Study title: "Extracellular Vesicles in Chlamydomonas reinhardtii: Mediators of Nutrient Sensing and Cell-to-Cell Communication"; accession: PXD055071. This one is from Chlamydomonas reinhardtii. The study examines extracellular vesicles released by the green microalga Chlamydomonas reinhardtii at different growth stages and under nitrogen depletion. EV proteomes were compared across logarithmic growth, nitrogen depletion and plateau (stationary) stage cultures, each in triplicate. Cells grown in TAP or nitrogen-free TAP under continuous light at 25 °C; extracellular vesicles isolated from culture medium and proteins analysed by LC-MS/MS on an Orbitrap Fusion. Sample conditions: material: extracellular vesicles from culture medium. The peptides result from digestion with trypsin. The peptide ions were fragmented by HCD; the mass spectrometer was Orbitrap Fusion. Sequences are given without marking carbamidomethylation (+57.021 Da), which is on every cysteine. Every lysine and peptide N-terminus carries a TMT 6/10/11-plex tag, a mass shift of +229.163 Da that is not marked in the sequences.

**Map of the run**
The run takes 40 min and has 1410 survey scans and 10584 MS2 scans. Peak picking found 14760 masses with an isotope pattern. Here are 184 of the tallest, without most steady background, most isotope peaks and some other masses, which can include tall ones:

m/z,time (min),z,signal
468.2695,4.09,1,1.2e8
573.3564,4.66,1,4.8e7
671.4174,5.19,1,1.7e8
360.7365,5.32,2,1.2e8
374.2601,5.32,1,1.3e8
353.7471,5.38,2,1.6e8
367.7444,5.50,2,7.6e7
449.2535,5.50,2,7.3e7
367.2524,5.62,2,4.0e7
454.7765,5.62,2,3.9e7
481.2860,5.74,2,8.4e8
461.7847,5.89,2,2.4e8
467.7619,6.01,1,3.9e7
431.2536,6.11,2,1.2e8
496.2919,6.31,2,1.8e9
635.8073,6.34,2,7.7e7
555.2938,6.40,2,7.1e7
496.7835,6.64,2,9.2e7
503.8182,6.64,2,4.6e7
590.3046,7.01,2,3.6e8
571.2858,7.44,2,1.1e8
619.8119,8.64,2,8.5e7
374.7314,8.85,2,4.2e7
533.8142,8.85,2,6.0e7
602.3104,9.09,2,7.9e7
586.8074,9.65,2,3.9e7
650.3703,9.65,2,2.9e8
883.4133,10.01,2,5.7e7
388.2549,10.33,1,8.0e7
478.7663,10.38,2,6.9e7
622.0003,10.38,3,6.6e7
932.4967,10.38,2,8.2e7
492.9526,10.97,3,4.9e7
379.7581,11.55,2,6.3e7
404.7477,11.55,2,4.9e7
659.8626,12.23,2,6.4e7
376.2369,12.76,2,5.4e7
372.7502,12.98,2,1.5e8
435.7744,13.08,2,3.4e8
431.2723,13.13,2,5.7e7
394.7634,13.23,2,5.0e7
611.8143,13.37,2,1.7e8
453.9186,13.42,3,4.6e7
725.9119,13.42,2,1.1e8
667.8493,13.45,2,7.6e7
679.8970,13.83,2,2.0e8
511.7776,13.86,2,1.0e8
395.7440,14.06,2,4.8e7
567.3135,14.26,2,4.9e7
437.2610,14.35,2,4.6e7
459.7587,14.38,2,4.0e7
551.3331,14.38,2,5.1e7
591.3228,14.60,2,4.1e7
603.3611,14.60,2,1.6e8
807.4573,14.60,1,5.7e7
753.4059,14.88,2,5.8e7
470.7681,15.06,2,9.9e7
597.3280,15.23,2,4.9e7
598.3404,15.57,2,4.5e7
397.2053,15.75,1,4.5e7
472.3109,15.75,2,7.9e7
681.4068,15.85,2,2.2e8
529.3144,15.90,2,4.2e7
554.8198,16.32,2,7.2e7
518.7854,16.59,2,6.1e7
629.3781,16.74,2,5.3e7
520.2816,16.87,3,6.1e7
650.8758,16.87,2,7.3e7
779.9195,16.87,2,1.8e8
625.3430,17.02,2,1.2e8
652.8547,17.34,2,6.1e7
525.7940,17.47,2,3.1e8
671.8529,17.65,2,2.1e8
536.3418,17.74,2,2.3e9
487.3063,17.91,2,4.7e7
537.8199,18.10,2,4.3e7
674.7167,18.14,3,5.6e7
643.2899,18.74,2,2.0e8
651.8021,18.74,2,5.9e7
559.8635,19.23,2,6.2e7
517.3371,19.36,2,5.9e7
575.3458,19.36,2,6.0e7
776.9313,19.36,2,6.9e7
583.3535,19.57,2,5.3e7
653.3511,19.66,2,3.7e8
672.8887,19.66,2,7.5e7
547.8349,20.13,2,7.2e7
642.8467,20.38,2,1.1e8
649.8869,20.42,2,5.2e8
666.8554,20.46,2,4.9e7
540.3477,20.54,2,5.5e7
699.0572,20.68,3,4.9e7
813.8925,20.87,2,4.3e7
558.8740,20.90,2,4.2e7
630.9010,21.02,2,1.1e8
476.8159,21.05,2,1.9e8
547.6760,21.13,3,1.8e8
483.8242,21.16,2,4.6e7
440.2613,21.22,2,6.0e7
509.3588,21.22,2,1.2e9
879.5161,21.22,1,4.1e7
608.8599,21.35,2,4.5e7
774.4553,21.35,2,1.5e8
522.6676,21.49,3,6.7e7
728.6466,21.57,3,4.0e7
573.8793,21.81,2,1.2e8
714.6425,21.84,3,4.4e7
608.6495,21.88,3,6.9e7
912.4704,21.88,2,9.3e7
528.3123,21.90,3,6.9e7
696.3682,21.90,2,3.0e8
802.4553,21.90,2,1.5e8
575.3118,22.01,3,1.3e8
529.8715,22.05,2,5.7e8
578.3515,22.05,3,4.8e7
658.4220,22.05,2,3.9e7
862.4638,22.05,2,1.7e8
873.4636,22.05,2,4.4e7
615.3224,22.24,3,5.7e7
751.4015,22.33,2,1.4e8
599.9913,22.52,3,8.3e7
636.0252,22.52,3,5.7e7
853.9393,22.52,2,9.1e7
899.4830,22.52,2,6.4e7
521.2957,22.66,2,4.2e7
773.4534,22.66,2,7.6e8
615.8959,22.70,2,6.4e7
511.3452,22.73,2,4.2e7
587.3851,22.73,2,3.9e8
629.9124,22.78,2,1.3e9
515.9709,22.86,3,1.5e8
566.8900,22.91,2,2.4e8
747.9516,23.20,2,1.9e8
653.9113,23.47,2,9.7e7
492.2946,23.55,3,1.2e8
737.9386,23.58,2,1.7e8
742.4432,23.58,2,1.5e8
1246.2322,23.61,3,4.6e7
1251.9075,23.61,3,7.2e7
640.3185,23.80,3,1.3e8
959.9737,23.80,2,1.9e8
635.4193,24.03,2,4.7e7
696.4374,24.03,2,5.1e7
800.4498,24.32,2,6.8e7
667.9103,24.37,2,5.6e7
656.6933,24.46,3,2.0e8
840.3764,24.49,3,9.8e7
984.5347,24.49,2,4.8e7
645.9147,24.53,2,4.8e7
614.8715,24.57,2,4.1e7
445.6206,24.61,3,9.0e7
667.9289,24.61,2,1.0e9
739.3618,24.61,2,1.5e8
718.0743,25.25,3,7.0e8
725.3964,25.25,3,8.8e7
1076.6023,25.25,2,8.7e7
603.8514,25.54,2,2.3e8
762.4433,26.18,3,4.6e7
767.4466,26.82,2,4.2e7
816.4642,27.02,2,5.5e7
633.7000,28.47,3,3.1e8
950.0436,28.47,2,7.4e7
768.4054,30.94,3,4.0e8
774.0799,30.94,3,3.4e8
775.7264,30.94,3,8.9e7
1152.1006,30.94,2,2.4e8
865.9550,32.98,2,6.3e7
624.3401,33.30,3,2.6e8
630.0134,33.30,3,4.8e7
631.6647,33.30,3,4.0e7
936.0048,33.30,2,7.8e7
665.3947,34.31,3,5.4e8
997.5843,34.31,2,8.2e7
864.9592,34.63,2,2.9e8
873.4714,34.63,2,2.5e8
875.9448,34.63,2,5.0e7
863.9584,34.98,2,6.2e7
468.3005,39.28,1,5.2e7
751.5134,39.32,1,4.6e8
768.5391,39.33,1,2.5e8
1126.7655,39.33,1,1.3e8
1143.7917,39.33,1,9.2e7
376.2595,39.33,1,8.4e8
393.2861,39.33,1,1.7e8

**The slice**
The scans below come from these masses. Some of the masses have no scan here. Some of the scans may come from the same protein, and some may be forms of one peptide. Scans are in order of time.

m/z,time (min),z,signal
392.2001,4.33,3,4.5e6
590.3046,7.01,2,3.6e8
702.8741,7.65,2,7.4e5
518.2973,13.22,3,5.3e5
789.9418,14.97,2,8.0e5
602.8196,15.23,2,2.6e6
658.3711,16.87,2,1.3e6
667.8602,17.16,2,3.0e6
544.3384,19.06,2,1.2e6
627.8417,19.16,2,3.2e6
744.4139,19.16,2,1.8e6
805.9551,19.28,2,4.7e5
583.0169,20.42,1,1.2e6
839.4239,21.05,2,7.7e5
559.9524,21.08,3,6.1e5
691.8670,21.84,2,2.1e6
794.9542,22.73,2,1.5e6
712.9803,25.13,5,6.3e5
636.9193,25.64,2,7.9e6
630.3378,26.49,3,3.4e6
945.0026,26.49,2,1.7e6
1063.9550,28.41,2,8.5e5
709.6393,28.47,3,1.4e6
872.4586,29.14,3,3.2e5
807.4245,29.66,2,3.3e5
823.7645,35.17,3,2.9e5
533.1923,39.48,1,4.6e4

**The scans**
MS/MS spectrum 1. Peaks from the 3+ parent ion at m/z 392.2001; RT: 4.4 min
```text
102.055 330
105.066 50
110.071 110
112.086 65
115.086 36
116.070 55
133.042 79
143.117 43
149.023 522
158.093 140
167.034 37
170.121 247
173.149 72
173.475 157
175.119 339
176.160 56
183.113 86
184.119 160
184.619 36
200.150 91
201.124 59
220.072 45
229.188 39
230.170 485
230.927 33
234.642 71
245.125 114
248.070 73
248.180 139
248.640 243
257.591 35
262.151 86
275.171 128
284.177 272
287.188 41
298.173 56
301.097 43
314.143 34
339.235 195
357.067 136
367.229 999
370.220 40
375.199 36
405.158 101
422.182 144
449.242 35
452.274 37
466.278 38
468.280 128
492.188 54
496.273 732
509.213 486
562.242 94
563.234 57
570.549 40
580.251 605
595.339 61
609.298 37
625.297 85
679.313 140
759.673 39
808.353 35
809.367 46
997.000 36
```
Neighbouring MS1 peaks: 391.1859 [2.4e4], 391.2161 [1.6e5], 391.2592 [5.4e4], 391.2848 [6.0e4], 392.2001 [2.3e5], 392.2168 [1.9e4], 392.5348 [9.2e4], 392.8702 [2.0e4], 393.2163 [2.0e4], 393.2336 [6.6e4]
Hits:
- HEVASCSR | very strong, 99%
Source protein: Uncharacterized protein (CHLRE_07g346950v5, A0A2K3DL28)
Peak identities:
ion	m/z
y1	175.119
y2	262.151
y3	422.182
y4	509.213
y5	580.251
y6	679.313
y7	808.353
b1	367.229
b1(2+)	184.119
b2	496.273
b2(2+)	248.640
b3	595.339
b3(2+)	298.173
y1-17	158.093
y2-17	245.125
y3-17	405.158
y4-17	492.188
y5-18	562.242
a1	339.235
a2	468.280
int SC	248.070
immonium E	102.055
immonium H	110.071
immonium R-17	112.086
immonium C(cam)	133.042
cleaved tag	230.170
b1(2+)+i	184.619

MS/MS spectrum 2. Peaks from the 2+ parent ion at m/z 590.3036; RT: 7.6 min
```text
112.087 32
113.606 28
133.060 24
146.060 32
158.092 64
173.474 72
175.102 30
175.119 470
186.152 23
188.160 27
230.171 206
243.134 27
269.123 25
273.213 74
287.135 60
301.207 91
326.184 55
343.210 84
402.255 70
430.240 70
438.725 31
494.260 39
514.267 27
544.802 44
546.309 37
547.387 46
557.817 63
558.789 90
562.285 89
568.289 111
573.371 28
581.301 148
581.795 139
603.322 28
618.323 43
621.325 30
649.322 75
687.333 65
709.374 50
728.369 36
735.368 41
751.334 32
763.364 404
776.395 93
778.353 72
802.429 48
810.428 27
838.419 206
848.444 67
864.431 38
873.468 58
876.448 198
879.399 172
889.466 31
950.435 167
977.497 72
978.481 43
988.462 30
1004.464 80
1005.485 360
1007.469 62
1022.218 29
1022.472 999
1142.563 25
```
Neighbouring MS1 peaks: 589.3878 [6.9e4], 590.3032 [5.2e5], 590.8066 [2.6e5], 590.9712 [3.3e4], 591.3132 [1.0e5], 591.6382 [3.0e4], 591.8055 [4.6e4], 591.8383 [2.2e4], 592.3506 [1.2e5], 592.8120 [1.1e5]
Hits:
- ATCSNLER | very strong, 99%
Source protein: Uncharacterized protein (CHLRE_07g321400v5, A0A2K3DJ22)
Peak identities:
ion	m/z
y1	175.119
y5	618.323
y6	778.353
y7	879.399
b1	301.207
b2	402.255
b3	562.285
b4	649.322
b5	763.364
b6	876.448
b7	1005.485
y1-17	158.092
y2-17	287.135
y4-17	514.267
b7-17	988.462
a1	273.213
a4	621.325
a5	735.368
a7	977.497
precursor-18(2+)	581.301
precursor-17(2+)	581.795
int LE	243.134
immonium R-17	112.087
cleaved tag	230.171

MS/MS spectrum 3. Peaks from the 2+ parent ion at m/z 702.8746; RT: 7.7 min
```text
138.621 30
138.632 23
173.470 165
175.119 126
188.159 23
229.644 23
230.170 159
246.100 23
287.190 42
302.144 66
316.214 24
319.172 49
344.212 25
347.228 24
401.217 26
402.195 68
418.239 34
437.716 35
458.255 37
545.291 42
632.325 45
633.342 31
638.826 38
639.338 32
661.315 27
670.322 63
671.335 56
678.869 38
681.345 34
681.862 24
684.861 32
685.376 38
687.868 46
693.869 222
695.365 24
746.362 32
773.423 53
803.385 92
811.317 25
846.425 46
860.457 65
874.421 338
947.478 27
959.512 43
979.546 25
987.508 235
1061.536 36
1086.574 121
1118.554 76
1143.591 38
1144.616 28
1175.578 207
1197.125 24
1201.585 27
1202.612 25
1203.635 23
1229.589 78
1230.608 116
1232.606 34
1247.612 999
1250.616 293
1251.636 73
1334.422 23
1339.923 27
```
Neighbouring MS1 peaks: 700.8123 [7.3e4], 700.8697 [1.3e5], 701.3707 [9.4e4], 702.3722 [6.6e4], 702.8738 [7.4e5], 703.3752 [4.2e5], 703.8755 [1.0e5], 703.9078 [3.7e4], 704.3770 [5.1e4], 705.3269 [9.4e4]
Hits:
- GGGGSSGGGAIVGSR | very strong, 99%
Source protein: Uncharacterized protein (CHLRE_06g256400v5, A0A2K3DME3)
Peak identities:
ion	m/z
y1	175.119
y3	319.172
y4	418.239
y9	773.423
y10	860.457
y11	947.478
y13	1061.536
y14	1118.554
b1	287.190
b2	344.212
b4	458.255
b5	545.291
b6	632.325
b8	746.362
b9	803.385
b10	874.421
b11	987.508
b12	1086.574
b13	1143.591
b14	1230.608
y3-17	302.144
y4-17	401.217
b7-18	671.335
a2	316.214
a10	846.425
a11	959.512
precursor-18(2+)	693.869
cleaved tag	230.170

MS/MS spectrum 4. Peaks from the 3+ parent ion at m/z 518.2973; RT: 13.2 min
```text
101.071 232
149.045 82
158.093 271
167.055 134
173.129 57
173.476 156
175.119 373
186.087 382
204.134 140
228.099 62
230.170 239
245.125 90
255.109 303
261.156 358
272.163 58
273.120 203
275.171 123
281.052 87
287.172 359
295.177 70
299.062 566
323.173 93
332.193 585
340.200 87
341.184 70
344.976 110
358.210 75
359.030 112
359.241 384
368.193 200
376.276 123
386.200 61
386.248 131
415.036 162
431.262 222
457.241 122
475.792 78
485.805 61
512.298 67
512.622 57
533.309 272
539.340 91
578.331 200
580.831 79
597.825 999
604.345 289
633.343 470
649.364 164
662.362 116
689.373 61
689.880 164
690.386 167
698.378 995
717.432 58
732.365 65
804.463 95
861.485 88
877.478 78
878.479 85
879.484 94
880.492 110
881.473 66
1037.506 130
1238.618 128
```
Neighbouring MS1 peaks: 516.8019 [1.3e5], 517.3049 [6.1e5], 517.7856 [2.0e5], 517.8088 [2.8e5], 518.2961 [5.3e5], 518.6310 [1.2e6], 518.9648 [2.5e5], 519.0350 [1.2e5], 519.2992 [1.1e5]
Hits:
- YKAEEDALR | very strong, 99%
Source protein: ATP syntase-associated protein ASA1 (Asa1, Q85KI7)
Peak identities:
ion	m/z
y1	175.119
y3	359.241
y8(2+)	580.831
b4(2+)	475.792
b6(2+)	597.825
b7(2+)	633.343
b8(2+)	689.880
y1-17	158.093
y4-17	457.241
precursor-18(3+)	512.298
precursor-17(3+)	512.622
cleaved tag	230.170
b8(2+)+i	690.386

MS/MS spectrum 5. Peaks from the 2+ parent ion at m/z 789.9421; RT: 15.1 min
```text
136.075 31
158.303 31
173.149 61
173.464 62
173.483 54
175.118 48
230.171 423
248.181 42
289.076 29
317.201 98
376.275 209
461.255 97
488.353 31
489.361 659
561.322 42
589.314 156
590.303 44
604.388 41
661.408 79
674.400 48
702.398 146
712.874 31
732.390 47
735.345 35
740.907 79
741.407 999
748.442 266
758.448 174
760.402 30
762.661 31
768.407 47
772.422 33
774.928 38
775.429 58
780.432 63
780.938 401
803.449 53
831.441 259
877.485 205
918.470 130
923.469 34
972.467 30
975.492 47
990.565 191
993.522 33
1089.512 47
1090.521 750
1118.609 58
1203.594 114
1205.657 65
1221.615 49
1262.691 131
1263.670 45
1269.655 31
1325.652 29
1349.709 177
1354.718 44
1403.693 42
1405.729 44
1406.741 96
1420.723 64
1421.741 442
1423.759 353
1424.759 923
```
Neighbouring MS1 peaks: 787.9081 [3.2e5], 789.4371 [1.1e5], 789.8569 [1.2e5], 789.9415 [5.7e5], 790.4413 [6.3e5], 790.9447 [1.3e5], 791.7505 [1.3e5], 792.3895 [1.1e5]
Hits:
- SGSQLESGDLK | very strong, 99%
Source protein: Maintenance of Photosystem II under High light 2 C-terminal domain-containing protein (CHLRE_06g256250v5, A8HY43)
Peak identities:
ion	m/z
y1	376.275
y2	489.361
y3	604.388
y4	661.408
y5	748.442
y6	877.485
y7	990.565
y9	1205.657
y10	1262.691
b1	317.201
b3	461.255
b4	589.314
b5	702.398
b6	831.441
b7	918.470
b8	975.492
b9	1090.521
b10	1203.594
a4	561.322
a5	674.400
a6	803.449
precursor-18(2+)	780.938
cleaved tag	230.171

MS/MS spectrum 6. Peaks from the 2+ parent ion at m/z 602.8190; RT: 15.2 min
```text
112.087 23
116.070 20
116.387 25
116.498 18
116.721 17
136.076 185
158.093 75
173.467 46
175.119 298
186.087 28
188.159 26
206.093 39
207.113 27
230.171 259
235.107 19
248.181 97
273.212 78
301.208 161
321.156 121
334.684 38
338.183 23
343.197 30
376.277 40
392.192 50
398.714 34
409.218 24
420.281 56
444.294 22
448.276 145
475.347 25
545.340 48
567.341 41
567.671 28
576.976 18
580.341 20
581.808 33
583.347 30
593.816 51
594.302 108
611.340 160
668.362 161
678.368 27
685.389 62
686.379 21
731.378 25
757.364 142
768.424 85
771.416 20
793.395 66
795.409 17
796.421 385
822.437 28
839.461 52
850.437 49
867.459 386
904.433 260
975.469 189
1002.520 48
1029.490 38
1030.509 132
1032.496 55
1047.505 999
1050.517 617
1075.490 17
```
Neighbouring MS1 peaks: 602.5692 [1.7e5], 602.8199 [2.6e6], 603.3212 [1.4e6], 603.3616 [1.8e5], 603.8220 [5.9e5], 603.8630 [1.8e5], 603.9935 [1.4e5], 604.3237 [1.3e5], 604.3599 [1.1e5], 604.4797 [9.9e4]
Hits:
- AFYGQAYR | very strong, 99%
Source protein: Uncharacterized protein (CHLRE_07g321400v5, A0A2K3DJ22)
Peak identities:
ion	m/z
y1	175.119
y2	338.183
y3	409.218
y5	594.302
y6	757.364
y7	904.433
b1	301.208
b2	448.276
b3	611.340
b4	668.362
b5	796.421
b6	867.459
y1-17	158.093
y2-17	321.156
y3-17	392.192
b6-17	850.437
a1	273.212
a2	420.281
a3	583.347
a5	768.424
a6	839.461
precursor-18(2+)	593.816
int GQ	186.087
int AY-28	207.113
int AY	235.107
immonium R-17	112.087
immonium Y	136.076
cleaved tag	230.171

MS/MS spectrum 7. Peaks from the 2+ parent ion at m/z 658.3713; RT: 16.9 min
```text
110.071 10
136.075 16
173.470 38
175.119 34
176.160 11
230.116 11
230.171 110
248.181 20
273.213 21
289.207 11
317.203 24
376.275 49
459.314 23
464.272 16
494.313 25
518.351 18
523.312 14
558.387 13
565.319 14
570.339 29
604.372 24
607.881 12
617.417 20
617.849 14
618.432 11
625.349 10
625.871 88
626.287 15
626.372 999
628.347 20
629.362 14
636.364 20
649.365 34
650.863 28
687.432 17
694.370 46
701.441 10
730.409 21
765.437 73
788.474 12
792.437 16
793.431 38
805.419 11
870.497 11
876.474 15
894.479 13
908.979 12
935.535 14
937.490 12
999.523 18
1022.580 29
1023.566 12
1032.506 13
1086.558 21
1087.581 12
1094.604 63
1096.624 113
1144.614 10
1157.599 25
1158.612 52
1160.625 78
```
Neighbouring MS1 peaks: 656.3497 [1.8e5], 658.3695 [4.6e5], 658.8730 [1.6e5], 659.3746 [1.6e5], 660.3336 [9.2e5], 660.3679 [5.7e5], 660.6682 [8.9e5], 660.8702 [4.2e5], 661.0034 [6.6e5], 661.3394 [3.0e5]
Hits:
- SFTEVM(ox)K | strong, 90%
Source protein: Uncharacterized protein (CHLRE_17g721250v5, A0A2K3CQB1)
Peak identities:
ion	m/z
y1	376.275
y2	523.312
b1	317.203
b2	464.272
b3	565.319
b5	793.431
y2-64	459.314
y3-18	604.372
y5-64	788.474
y6-64	935.535
a1	289.207
a5	765.437
precursor-64(2+)	626.372
precursor-18(2+)	649.365
cleaved tag	230.171

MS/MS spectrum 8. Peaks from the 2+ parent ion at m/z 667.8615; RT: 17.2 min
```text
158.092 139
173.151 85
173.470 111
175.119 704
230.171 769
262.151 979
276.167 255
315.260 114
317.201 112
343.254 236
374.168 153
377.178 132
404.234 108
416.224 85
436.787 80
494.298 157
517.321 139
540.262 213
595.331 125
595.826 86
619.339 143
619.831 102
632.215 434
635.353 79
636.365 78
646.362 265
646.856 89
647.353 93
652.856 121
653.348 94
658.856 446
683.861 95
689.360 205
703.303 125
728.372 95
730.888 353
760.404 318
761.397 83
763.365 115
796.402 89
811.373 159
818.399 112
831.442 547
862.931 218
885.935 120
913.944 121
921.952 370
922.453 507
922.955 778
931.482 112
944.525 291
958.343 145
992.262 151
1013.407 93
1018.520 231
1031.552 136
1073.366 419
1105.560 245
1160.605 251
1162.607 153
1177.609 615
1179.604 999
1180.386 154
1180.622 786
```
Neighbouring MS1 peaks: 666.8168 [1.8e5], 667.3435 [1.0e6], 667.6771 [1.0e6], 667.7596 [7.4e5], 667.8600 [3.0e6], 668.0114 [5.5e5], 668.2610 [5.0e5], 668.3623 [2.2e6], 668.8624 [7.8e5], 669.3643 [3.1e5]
Hits:
- SSLENALSER | very strong, 99%
Source protein: TmcB/TmcC TPR repeats domain-containing protein (CHLRE_01g004157v5, A0A2K3E4W9)
Peak identities:
ion	m/z
y1	175.119
y6	689.360
y7	818.399
y8	931.482
y9	1018.520
b1	317.201
b2	404.234
b3	517.321
b4	646.362
b5	760.404
b6	831.442
b7	944.525
b8	1031.552
b9	1160.605
y1-17	158.092
y3-17	374.168
precursor-18(2+)	658.856
cleaved tag	230.171

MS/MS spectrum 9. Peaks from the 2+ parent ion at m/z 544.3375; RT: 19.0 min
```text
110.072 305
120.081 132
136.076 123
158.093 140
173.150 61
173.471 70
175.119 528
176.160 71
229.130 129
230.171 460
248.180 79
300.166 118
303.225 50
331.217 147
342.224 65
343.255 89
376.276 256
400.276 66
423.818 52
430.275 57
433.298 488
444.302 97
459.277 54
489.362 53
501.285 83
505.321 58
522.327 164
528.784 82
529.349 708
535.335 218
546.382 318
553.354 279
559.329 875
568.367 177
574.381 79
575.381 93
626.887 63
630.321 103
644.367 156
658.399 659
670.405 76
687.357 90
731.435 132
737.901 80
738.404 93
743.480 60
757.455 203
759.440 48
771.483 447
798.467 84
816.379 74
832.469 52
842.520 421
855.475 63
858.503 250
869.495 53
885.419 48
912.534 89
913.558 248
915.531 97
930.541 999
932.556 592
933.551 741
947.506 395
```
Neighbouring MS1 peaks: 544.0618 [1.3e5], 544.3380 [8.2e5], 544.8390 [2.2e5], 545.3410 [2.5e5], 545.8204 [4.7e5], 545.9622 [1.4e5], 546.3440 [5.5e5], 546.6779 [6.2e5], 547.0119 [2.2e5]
Hits:
- TLDVIAAR | very strong, 99%
Source protein: Uncharacterized protein (CHLRE_06g275650v5, A8HVA6)
Peak identities:
ion	m/z
y1	175.119
y4	430.275
y5	529.349
y6	644.367
y7	757.455
b1	331.217
b2	444.302
b3	559.329
b4	658.399
b5	771.483
b6	842.520
b7	913.558
y1-17	158.093
y2-17	229.130
y3-17	300.166
a1	303.225
precursor-18(2+)	535.335
cleaved tag	230.171

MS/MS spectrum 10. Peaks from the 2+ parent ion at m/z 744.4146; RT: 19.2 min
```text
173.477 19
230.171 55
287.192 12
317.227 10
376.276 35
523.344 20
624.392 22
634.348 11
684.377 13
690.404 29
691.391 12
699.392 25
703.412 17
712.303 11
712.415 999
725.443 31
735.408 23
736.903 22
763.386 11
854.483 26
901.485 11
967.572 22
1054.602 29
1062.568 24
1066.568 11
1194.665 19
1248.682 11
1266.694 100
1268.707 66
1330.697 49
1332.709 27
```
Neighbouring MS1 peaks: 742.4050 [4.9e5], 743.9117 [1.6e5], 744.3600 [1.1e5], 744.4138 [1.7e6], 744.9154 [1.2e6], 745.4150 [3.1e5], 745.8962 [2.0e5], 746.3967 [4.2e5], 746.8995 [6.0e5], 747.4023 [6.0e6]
Hits:
- GM(ox)SIETTFK | strong, 90%
Source protein: Uncharacterized protein (CHLRE_07g321400v5, A0A2K3DJ22)
Peak identities:
ion	m/z
y1	376.276
y2	523.344
y3	624.392
y4	725.443
y5	854.483
y6	967.572
y7	1054.602
b1	287.192
b4	634.348
b5	763.386
b5-64	699.392
b7-64	901.485
precursor-64(2+)	712.415
precursor-18(2+)	735.408
cleaved tag	230.171

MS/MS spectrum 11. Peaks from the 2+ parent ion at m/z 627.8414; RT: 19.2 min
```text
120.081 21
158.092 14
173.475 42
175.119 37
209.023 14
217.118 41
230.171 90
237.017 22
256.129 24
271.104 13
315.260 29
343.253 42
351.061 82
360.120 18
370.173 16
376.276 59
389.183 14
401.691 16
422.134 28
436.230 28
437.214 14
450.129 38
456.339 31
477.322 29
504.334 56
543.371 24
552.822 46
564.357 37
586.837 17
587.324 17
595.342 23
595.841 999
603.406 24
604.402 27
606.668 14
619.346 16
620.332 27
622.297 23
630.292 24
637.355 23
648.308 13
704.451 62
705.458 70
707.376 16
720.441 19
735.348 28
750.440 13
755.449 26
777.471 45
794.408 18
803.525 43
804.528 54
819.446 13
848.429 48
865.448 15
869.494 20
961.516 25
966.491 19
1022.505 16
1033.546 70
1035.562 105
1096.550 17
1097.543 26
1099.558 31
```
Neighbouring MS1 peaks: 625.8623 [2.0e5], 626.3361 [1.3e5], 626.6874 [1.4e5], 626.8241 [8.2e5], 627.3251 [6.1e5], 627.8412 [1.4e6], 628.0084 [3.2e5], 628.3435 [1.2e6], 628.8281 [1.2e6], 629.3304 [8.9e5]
Hits:
- LISM(ox)ENFR | strong, 90%
Source protein: Uncharacterized protein (CHLRE_17g721250v5, A0A2K3CQB1)
Peak identities:
ion	m/z
y1	175.119
y3	436.230
b1	343.253
b2	456.339
b3	543.371
b5	819.446
y1-17	158.092
y5-64	648.308
y7-64	848.429
b5-64	755.449
b6-64	869.494
a1	315.260
precursor-64(2+)	595.841
immonium F	120.081
cleaved tag	230.171

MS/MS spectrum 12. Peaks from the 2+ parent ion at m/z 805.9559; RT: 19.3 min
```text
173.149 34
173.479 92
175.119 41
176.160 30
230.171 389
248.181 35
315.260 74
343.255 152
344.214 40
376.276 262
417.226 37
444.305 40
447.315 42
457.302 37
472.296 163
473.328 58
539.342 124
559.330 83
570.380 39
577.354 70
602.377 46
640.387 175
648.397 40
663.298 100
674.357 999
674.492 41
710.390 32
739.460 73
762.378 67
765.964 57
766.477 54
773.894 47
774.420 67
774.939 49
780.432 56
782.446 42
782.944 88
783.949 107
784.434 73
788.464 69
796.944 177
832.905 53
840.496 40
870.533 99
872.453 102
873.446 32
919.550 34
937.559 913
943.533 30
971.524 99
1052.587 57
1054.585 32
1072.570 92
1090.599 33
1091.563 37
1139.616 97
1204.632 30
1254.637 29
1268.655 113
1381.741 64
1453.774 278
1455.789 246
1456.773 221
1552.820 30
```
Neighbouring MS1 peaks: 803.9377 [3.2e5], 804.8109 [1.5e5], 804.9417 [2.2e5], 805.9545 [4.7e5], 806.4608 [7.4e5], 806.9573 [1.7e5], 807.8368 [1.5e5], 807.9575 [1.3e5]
Hits:
- LESDPTVTYK | very strong, 99%
Source protein: Uncharacterized protein (CHLRE_07g321400v5, A0A2K3DJ22)
Peak identities:
ion	m/z
y1	376.276
y2	539.342
y3	640.387
y4	739.460
y5	840.496
y6	937.559
y7	1052.587
y8	1139.616
y9	1268.655
b1	343.255
b2	472.296
b3	559.330
b4	674.357
b6	872.453
b7	971.524
b8	1072.570
y6-18	919.550
a1	315.260
a2	444.305
a7	943.533
precursor-18(2+)	796.944
cleaved tag	230.171

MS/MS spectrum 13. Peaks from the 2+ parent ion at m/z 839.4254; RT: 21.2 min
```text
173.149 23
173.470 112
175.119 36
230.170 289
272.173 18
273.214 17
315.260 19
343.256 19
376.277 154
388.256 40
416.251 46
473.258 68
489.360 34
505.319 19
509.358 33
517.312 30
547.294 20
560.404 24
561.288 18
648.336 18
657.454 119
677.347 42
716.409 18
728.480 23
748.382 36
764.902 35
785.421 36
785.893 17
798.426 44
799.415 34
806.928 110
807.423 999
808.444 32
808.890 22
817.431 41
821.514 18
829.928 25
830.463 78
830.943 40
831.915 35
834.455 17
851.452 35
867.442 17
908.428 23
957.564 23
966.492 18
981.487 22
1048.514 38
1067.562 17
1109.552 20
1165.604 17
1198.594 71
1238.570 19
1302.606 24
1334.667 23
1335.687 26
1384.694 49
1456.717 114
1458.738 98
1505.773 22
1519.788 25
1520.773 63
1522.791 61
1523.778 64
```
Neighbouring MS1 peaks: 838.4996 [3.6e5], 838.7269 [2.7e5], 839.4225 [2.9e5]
Hits:
- WMTYSM(ox)QEK | strong, 90%
Source protein: Uncharacterized protein (CHLRE_07g321400v5, A0A2K3DJ22)
Peak identities:
ion	m/z
y1	376.277
y2	505.319
y5	867.442
b1	416.251
b2	547.294
b3	648.336
y7-64	1067.562
y8-64	1198.594
b8-64	1238.570
a1	388.256
precursor-64(2+)	807.423
cleaved tag	230.170

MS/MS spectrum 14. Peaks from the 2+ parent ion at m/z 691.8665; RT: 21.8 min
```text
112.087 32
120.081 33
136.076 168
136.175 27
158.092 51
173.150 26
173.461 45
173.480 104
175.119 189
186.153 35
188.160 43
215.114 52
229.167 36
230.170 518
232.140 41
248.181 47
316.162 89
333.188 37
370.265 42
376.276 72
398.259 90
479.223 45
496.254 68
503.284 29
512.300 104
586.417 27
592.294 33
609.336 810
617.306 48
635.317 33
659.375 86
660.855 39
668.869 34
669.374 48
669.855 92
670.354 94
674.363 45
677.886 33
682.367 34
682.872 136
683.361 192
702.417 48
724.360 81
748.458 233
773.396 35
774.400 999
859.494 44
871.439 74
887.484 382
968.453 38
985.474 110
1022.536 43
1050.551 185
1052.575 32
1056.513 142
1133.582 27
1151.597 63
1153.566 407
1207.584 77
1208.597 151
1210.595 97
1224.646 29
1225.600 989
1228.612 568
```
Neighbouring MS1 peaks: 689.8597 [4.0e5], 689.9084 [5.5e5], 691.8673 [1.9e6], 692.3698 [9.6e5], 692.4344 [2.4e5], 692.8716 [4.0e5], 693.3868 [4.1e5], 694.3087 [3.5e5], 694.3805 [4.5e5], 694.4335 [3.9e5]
Hits:
- PANFDIYTGR | very strong, 99%
Source protein: Uncharacterized protein (CHLRE_07g321400v5, A0A2K3DJ22)
Peak identities:
ion	m/z
y1	175.119
y2	232.140
y3	333.188
y4	496.254
y5	609.336
y6	724.360
y7	871.439
y8	985.474
y9	1056.513
b2	398.259
b3	512.300
b4	659.375
b5	774.400
b6	887.484
b7	1050.551
b8	1151.597
y1-17	158.092
y2-17	215.114
y3-17	316.162
y4-17	479.223
y8-17	968.453
b8-18	1133.582
a2	370.265
a6	859.494
precursor-18(2+)	682.872
precursor-17(2+)	683.361
immonium R-17	112.087
immonium F	120.081
immonium Y	136.076
cleaved tag	230.170

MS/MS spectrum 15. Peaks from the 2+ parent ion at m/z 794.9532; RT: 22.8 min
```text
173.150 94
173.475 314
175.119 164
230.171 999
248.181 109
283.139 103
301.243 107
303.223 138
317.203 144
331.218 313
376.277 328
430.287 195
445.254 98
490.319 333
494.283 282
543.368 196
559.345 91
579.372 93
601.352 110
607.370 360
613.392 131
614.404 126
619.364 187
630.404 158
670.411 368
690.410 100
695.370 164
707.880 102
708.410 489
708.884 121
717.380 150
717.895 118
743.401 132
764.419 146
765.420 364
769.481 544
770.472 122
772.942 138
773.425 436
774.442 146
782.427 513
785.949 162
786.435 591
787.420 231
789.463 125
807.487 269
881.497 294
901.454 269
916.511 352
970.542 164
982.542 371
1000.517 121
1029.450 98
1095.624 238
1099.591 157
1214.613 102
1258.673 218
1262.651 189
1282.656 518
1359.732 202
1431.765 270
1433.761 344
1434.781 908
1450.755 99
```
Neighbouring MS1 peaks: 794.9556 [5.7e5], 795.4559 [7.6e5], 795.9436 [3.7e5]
Hits:
- TYLTVYENK | very strong, 99%
Source protein: Uncharacterized protein (CHLRE_06g263200v5, A0A2K3DMU7)
Peak identities:
ion	m/z
y1	376.277
y2	490.319
y3	619.364
y4	782.427
y5	881.497
y6	982.542
y7	1095.624
y8	1258.673
b1	331.218
b2	494.283
b3	607.370
b4	708.410
b5	807.487
b6	970.542
b7	1099.591
y3-18	601.352
y4-18	764.419
b4-18	690.410
b5-18	789.463
a1	303.223
a3	579.372
precursor-18(2+)	785.949
precursor-17(2+)	786.435
cleaved tag	230.171

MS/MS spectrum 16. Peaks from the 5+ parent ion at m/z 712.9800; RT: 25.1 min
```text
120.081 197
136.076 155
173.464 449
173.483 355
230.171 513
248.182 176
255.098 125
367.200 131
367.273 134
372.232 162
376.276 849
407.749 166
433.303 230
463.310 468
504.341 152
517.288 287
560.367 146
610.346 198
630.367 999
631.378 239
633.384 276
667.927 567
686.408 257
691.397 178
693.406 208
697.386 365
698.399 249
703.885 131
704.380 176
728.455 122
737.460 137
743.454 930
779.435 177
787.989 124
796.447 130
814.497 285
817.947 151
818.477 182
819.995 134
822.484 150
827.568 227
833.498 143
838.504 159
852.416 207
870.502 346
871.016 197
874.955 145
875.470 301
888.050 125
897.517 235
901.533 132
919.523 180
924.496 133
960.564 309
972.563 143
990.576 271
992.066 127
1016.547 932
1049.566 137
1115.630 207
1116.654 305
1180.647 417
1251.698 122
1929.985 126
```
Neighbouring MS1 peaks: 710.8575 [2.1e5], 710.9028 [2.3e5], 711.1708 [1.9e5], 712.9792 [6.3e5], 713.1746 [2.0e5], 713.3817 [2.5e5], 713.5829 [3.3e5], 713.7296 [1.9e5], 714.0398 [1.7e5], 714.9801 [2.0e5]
Hits:
- TEGLLASDVSCDTGSVTTKPSVTVSM(ox)SK | very strong, 99%
Source protein: Uncharacterized protein (CHLRE_07g321400v5, A0A2K3DJ22)
Peak identities:
ion	m/z
y1	376.276
y2	463.310
y3	610.346
y4	697.386
y5	796.447
y9	1180.647
y11(2+)	819.995
y12(2+)	870.502
y15(2+)	992.066
b3	517.288
b4	630.367
b5	743.454
b6	814.497
b7	901.533
b8	1016.547
b9	1115.630
y4-64	633.384
y6-64	833.498
y9-64	1116.654
y12-64(2+)	838.504
int TTK	560.367
cleaved tag	230.171

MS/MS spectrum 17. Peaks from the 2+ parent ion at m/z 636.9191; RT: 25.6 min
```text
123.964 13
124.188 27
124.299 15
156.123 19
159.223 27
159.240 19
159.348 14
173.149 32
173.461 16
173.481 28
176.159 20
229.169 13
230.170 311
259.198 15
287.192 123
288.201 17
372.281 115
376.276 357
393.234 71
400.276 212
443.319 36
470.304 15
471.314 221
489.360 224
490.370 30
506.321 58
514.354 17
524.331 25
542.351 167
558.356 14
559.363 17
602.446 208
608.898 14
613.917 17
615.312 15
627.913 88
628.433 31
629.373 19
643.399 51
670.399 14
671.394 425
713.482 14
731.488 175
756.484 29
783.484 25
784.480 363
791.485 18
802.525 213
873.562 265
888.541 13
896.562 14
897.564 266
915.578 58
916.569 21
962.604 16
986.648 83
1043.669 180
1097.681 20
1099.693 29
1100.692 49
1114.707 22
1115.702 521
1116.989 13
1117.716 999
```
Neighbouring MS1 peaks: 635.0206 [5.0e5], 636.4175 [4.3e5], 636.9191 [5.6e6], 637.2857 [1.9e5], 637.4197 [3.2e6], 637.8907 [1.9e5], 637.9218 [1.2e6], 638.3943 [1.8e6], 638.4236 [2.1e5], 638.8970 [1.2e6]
Hits:
- GLAAEIIK | very strong, 99%
Source protein: Uncharacterized protein (CHLRE_17g721250v5, A0A2K3CQB1)
Peak identities:
ion	m/z
y1	376.276
y2	489.360
y3	602.446
y4	731.488
y5	802.525
y6	873.562
y7	986.648
b1	287.192
b2	400.276
b3	471.314
b4	542.351
b5	671.394
b6	784.480
b7	897.564
y4-18	713.482
a1	259.198
a2	372.281
a3	443.319
a4	514.354
a5	643.399
a6	756.484
precursor-18(2+)	627.913
cleaved tag	230.170

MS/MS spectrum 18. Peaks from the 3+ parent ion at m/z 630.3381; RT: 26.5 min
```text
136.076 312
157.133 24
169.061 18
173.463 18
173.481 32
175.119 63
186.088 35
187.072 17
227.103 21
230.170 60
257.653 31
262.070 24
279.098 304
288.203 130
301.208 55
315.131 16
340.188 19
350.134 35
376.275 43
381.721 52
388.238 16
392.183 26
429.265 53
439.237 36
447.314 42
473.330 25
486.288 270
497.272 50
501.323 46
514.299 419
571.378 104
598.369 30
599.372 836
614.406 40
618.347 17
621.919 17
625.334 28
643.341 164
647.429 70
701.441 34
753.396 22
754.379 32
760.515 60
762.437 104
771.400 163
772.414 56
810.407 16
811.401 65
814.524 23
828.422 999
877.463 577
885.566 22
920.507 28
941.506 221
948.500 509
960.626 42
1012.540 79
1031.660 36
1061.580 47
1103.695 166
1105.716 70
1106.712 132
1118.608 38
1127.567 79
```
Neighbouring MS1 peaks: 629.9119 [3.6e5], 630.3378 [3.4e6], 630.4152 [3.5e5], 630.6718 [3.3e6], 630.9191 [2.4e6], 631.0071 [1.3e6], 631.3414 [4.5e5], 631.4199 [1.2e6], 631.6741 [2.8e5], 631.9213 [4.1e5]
Hits:
- AGAGLYDALGQEPELR | very strong, 99%
Source protein: Uncharacterized protein (CHLRE_17g721250v5, A0A2K3CQB1)
Peak identities:
ion	m/z
y1	175.119
y2	288.203
y4	514.299
y4(2+)	257.653
y5	643.341
y6	771.400
y7	828.422
y8	941.506
y9	1012.540
y10	1127.567
b1	301.208
b3	429.265
b4	486.288
b5	599.372
b6	762.437
b7	877.463
b8	948.500
b9	1061.580
b10	1118.608
y4-17	497.272
y5-18	625.334
y6-18	753.396
y6-17	754.379
y7-18	810.407
y7-17	811.401
a5	571.378
a8	920.507
int GQ	186.088
int DA	187.072
int EP	227.103
int YD	279.098
int GQE	315.131
int PEL	340.188
int YDA	350.134
int LYD	392.183
immonium Y	136.076
cleaved tag	230.170

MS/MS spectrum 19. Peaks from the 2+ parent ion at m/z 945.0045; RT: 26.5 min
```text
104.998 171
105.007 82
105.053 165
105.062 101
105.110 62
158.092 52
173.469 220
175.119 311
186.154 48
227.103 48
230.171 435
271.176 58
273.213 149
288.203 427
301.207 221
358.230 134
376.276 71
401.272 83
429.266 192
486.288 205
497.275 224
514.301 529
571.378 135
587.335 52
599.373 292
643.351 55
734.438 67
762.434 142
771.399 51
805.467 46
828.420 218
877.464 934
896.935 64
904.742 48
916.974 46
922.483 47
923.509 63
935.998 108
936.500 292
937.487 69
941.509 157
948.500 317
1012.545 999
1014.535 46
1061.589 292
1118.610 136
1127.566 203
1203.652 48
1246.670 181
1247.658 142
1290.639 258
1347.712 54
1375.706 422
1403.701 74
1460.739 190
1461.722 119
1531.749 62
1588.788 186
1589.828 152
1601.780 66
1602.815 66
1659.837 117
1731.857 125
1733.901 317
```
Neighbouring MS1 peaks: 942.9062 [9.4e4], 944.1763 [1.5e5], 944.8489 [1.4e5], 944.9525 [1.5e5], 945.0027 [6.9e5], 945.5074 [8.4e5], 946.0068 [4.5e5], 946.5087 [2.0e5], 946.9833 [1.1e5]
The same neutral mass as scan 18, at another charge and at about the same time. The peaks in common include that scan's y1, y2, y4, y6, y7, y8, y9 and y10.
Hits:
- AGAGLYDALGQEPELR | very strong, 99%
Source protein: Uncharacterized protein (CHLRE_17g721250v5, A0A2K3CQB1)
Peak identities:
ion	m/z
y1	175.119
y2	288.203
y4	514.301
y6	771.399
y7	828.420
y8	941.509
y9	1012.545
y10	1127.566
y11	1290.639
y12	1403.701
y13	1460.739
y15	1588.788
b1	301.207
b2	358.230
b3	429.266
b4	486.288
b5	599.373
b6	762.434
b7	877.464
b8	948.500
b9	1061.589
b10	1118.610
b11	1246.670
b12	1375.706
y1-17	158.092
y2-17	271.176
y4-17	497.275
a1	273.213
a3	401.272
a5	571.378
a6	734.438
a12	1347.712
precursor-18(2+)	935.998
precursor-17(2+)	936.500
int EP	227.103
cleaved tag	230.171

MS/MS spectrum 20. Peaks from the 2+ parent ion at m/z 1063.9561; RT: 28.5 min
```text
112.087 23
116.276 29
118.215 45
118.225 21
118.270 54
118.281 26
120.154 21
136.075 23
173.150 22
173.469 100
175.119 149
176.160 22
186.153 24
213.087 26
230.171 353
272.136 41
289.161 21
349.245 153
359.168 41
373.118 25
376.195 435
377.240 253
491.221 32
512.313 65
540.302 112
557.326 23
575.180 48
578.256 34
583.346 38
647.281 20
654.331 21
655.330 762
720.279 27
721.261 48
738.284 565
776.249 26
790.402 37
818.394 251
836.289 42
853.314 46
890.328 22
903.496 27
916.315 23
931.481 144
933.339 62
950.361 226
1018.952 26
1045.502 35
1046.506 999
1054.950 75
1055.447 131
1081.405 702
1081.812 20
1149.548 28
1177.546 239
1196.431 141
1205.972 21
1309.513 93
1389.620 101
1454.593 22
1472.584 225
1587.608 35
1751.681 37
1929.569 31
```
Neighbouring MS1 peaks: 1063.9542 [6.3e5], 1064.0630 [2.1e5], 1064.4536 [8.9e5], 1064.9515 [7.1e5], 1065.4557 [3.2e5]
Hits:
- FYDYLDMPDCSDSNR | very strong, 99%
Source protein: Uncharacterized protein (CHLRE_07g321400v5, A0A2K3DJ22)
Peak identities:
ion	m/z
y1	175.119
y2	289.161
y3	376.195
y4	491.221
y5	578.256
y6	738.284
y7	853.314
y8	950.361
y9	1081.405
y10	1196.431
y11	1309.513
y12	1472.584
y13	1587.608
b1	377.240
b2	540.302
b3	655.330
b4	818.394
b5	931.481
b6	1046.506
b7	1177.546
b9	1389.620
y2-17	272.136
y3-17	359.168
y6-18	720.279
y6-17	721.261
y7-17	836.289
y8-17	933.339
a1	349.245
a2	512.313
a4	790.402
a7	1149.548
precursor-18(2+)	1054.950
precursor-17(2+)	1055.447
int PD	213.087
int PDC	373.118
int PDCSD	575.180
immonium R-17	112.087
immonium Y	136.075
cleaved tag	230.171

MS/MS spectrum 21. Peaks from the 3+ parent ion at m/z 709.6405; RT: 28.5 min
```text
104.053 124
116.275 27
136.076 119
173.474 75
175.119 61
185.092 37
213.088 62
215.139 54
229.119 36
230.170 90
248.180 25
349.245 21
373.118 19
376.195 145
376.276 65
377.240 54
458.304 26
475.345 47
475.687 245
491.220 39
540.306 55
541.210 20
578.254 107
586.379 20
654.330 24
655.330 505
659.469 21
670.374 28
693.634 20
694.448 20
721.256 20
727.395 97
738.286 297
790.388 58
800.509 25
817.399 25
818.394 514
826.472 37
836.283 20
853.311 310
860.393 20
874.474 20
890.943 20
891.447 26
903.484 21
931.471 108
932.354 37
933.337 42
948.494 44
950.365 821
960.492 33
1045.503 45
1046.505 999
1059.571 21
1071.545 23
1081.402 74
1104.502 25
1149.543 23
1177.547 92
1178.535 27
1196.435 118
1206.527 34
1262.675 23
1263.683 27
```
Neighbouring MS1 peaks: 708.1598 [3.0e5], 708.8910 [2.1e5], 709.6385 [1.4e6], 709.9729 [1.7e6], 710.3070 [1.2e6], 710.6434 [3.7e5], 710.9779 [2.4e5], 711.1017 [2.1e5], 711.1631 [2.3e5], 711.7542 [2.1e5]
The same neutral mass as scan 20, at another charge and at about the same time. The peaks in common include that scan's y3, y4, y5, y6, y7, y8, y9 and y10.
Hits:
- FYDYLDMPDCSDSNR | very strong, 99%
Source protein: Uncharacterized protein (CHLRE_07g321400v5, A0A2K3DJ22)
Peak identities:
ion	m/z
y1	175.119
y3	376.195
y4	491.220
y5	578.254
y6	738.286
y7	853.311
y8	950.365
y8(2+)	475.687
y9	1081.402
y9(2+)	541.210
y10	1196.435
b1	377.240
b2	540.306
b3	655.330
b4	818.394
b5	931.471
b6	1046.505
b7	1177.547
y6-17	721.256
y7-17	836.283
y8-18	932.354
y8-17	933.337
a1	349.245
a5	903.484
a7	1149.543
int PD-28	185.092
int PD	213.088
int LD	229.119
int PDC	373.118
immonium M	104.053
immonium Y	136.076
cleaved tag	230.170

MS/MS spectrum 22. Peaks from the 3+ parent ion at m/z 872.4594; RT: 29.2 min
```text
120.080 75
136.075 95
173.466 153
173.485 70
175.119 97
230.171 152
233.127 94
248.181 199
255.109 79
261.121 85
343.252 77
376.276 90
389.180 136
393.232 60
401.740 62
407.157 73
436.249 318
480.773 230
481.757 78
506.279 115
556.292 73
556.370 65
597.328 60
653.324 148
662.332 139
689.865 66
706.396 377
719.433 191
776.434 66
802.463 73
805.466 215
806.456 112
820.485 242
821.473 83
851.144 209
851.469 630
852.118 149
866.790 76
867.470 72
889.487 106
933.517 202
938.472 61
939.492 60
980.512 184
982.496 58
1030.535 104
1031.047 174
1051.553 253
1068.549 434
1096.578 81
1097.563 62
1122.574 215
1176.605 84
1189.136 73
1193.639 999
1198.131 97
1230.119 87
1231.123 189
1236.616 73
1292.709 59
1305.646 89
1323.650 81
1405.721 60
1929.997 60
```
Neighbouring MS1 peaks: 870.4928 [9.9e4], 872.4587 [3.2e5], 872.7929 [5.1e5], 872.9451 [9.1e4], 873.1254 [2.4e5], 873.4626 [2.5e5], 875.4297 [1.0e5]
Hits:
- YYPGVEIADDISTESDRVK | weak, 60%
Source protein: Uncharacterized protein (CHLRE_17g721250v5, A0A2K3CQB1), if the peptide is right
Peak identities:
ion	m/z
y1	376.276
y10(2+)	689.865
y17(2+)	1030.535
b1	393.232
b2	556.292
b6	938.472
b7	1051.553
b8	1122.574
precursor-17(3+)	866.790
immonium Y	136.075

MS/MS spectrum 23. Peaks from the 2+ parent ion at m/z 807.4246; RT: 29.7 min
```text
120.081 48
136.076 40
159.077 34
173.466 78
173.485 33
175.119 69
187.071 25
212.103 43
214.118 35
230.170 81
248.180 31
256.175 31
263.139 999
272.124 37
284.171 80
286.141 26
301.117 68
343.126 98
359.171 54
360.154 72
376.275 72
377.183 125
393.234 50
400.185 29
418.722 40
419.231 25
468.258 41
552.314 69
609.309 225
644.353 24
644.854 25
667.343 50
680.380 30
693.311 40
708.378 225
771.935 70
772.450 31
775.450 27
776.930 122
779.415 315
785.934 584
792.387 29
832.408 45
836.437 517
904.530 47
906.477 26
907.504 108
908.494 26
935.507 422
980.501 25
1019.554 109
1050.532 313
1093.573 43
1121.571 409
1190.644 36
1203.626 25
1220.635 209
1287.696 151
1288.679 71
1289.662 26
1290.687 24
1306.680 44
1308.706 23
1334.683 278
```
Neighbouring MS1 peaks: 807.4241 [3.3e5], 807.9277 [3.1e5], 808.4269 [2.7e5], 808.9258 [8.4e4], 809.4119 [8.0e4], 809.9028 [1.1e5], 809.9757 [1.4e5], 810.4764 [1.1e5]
Hits: unknown

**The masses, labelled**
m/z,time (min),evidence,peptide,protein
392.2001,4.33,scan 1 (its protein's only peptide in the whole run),HEVASCSR,Uncharacterized protein (A0A2K3DL28) (rests on one peptide)
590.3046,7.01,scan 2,ATCSNLER,Uncharacterized protein (A0A2K3DJ22)
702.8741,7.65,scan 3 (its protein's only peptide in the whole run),GGGGSSGGGAIVGSR,Uncharacterized protein (A0A2K3DME3) (rests on one peptide)
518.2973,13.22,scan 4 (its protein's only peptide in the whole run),YKAEEDALR,Asa1 (rests on one peptide)
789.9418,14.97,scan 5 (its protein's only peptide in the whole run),SGSQLESGDLK,Maintenance of Photosystem II under High light 2 C-terminal domain-containing protein (A8HY43) (rests on one peptide)
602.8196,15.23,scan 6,AFYGQAYR,Uncharacterized protein (A0A2K3DJ22)
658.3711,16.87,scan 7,SFTEVM(ox)K,Uncharacterized protein (A0A2K3CQB1)
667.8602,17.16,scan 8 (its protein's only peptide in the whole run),SSLENALSER,TmcB/TmcC TPR repeats domain-containing protein (A0A2K3E4W9) (rests on one peptide)
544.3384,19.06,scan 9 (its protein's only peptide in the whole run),TLDVIAAR,Uncharacterized protein (A8HVA6) (rests on one peptide)
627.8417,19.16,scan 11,LISM(ox)ENFR,Uncharacterized protein (A0A2K3CQB1)
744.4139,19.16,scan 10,GM(ox)SIETTFK,Uncharacterized protein (A0A2K3DJ22)
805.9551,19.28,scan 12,LESDPTVTYK,Uncharacterized protein (A0A2K3DJ22)
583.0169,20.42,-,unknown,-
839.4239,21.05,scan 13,WMTYSM(ox)QEK,Uncharacterized protein (A0A2K3DJ22)
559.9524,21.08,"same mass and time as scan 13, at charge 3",WMTYSM(ox)QEK,Uncharacterized protein (A0A2K3DJ22)
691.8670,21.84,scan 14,PANFDIYTGR,Uncharacterized protein (A0A2K3DJ22)
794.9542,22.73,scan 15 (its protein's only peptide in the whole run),TYLTVYENK,Uncharacterized protein (A0A2K3DMU7) (rests on one peptide)
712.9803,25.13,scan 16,TEGLLASDVSCDTGSVTTKPSVTVSM(ox)SK,Uncharacterized protein (A0A2K3DJ22)
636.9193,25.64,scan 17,GLAAEIIK,Uncharacterized protein (A0A2K3CQB1)
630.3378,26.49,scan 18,AGAGLYDALGQEPELR,Uncharacterized protein (A0A2K3CQB1)
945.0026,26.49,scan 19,AGAGLYDALGQEPELR,Uncharacterized protein (A0A2K3CQB1)
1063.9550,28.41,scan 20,FYDYLDMPDCSDSNR,Uncharacterized protein (A0A2K3DJ22)
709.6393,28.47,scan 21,FYDYLDMPDCSDSNR,Uncharacterized protein (A0A2K3DJ22)
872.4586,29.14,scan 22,YYPGVEIADDISTESDRVK (uncertain),"Uncharacterized protein (A0A2K3CQB1), if the peptide is right"
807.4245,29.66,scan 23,unknown,-
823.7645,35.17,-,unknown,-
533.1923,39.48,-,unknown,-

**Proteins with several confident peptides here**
- Scans 2, 6, 10, 12, 13, 14, 16, 20 and 21: 8 peptides of Uncharacterized protein (CHLRE_07g321400v5, A0A2K3DJ22). These scans cover residues 1250-1259, 1282-1289, 1413-1422, 1452-1459, 1488-1496, 1621-1635, 1718-1745 and 1889-1897 of its 1914 residues.
- Scans 7, 11, 17, 18 and 19: 4 peptides of Uncharacterized protein (CHLRE_17g721250v5, A0A2K3CQB1). These scans cover residues 8-14, 21-28 and 138-161 of its 443 residues. Scan 22 may belong here too.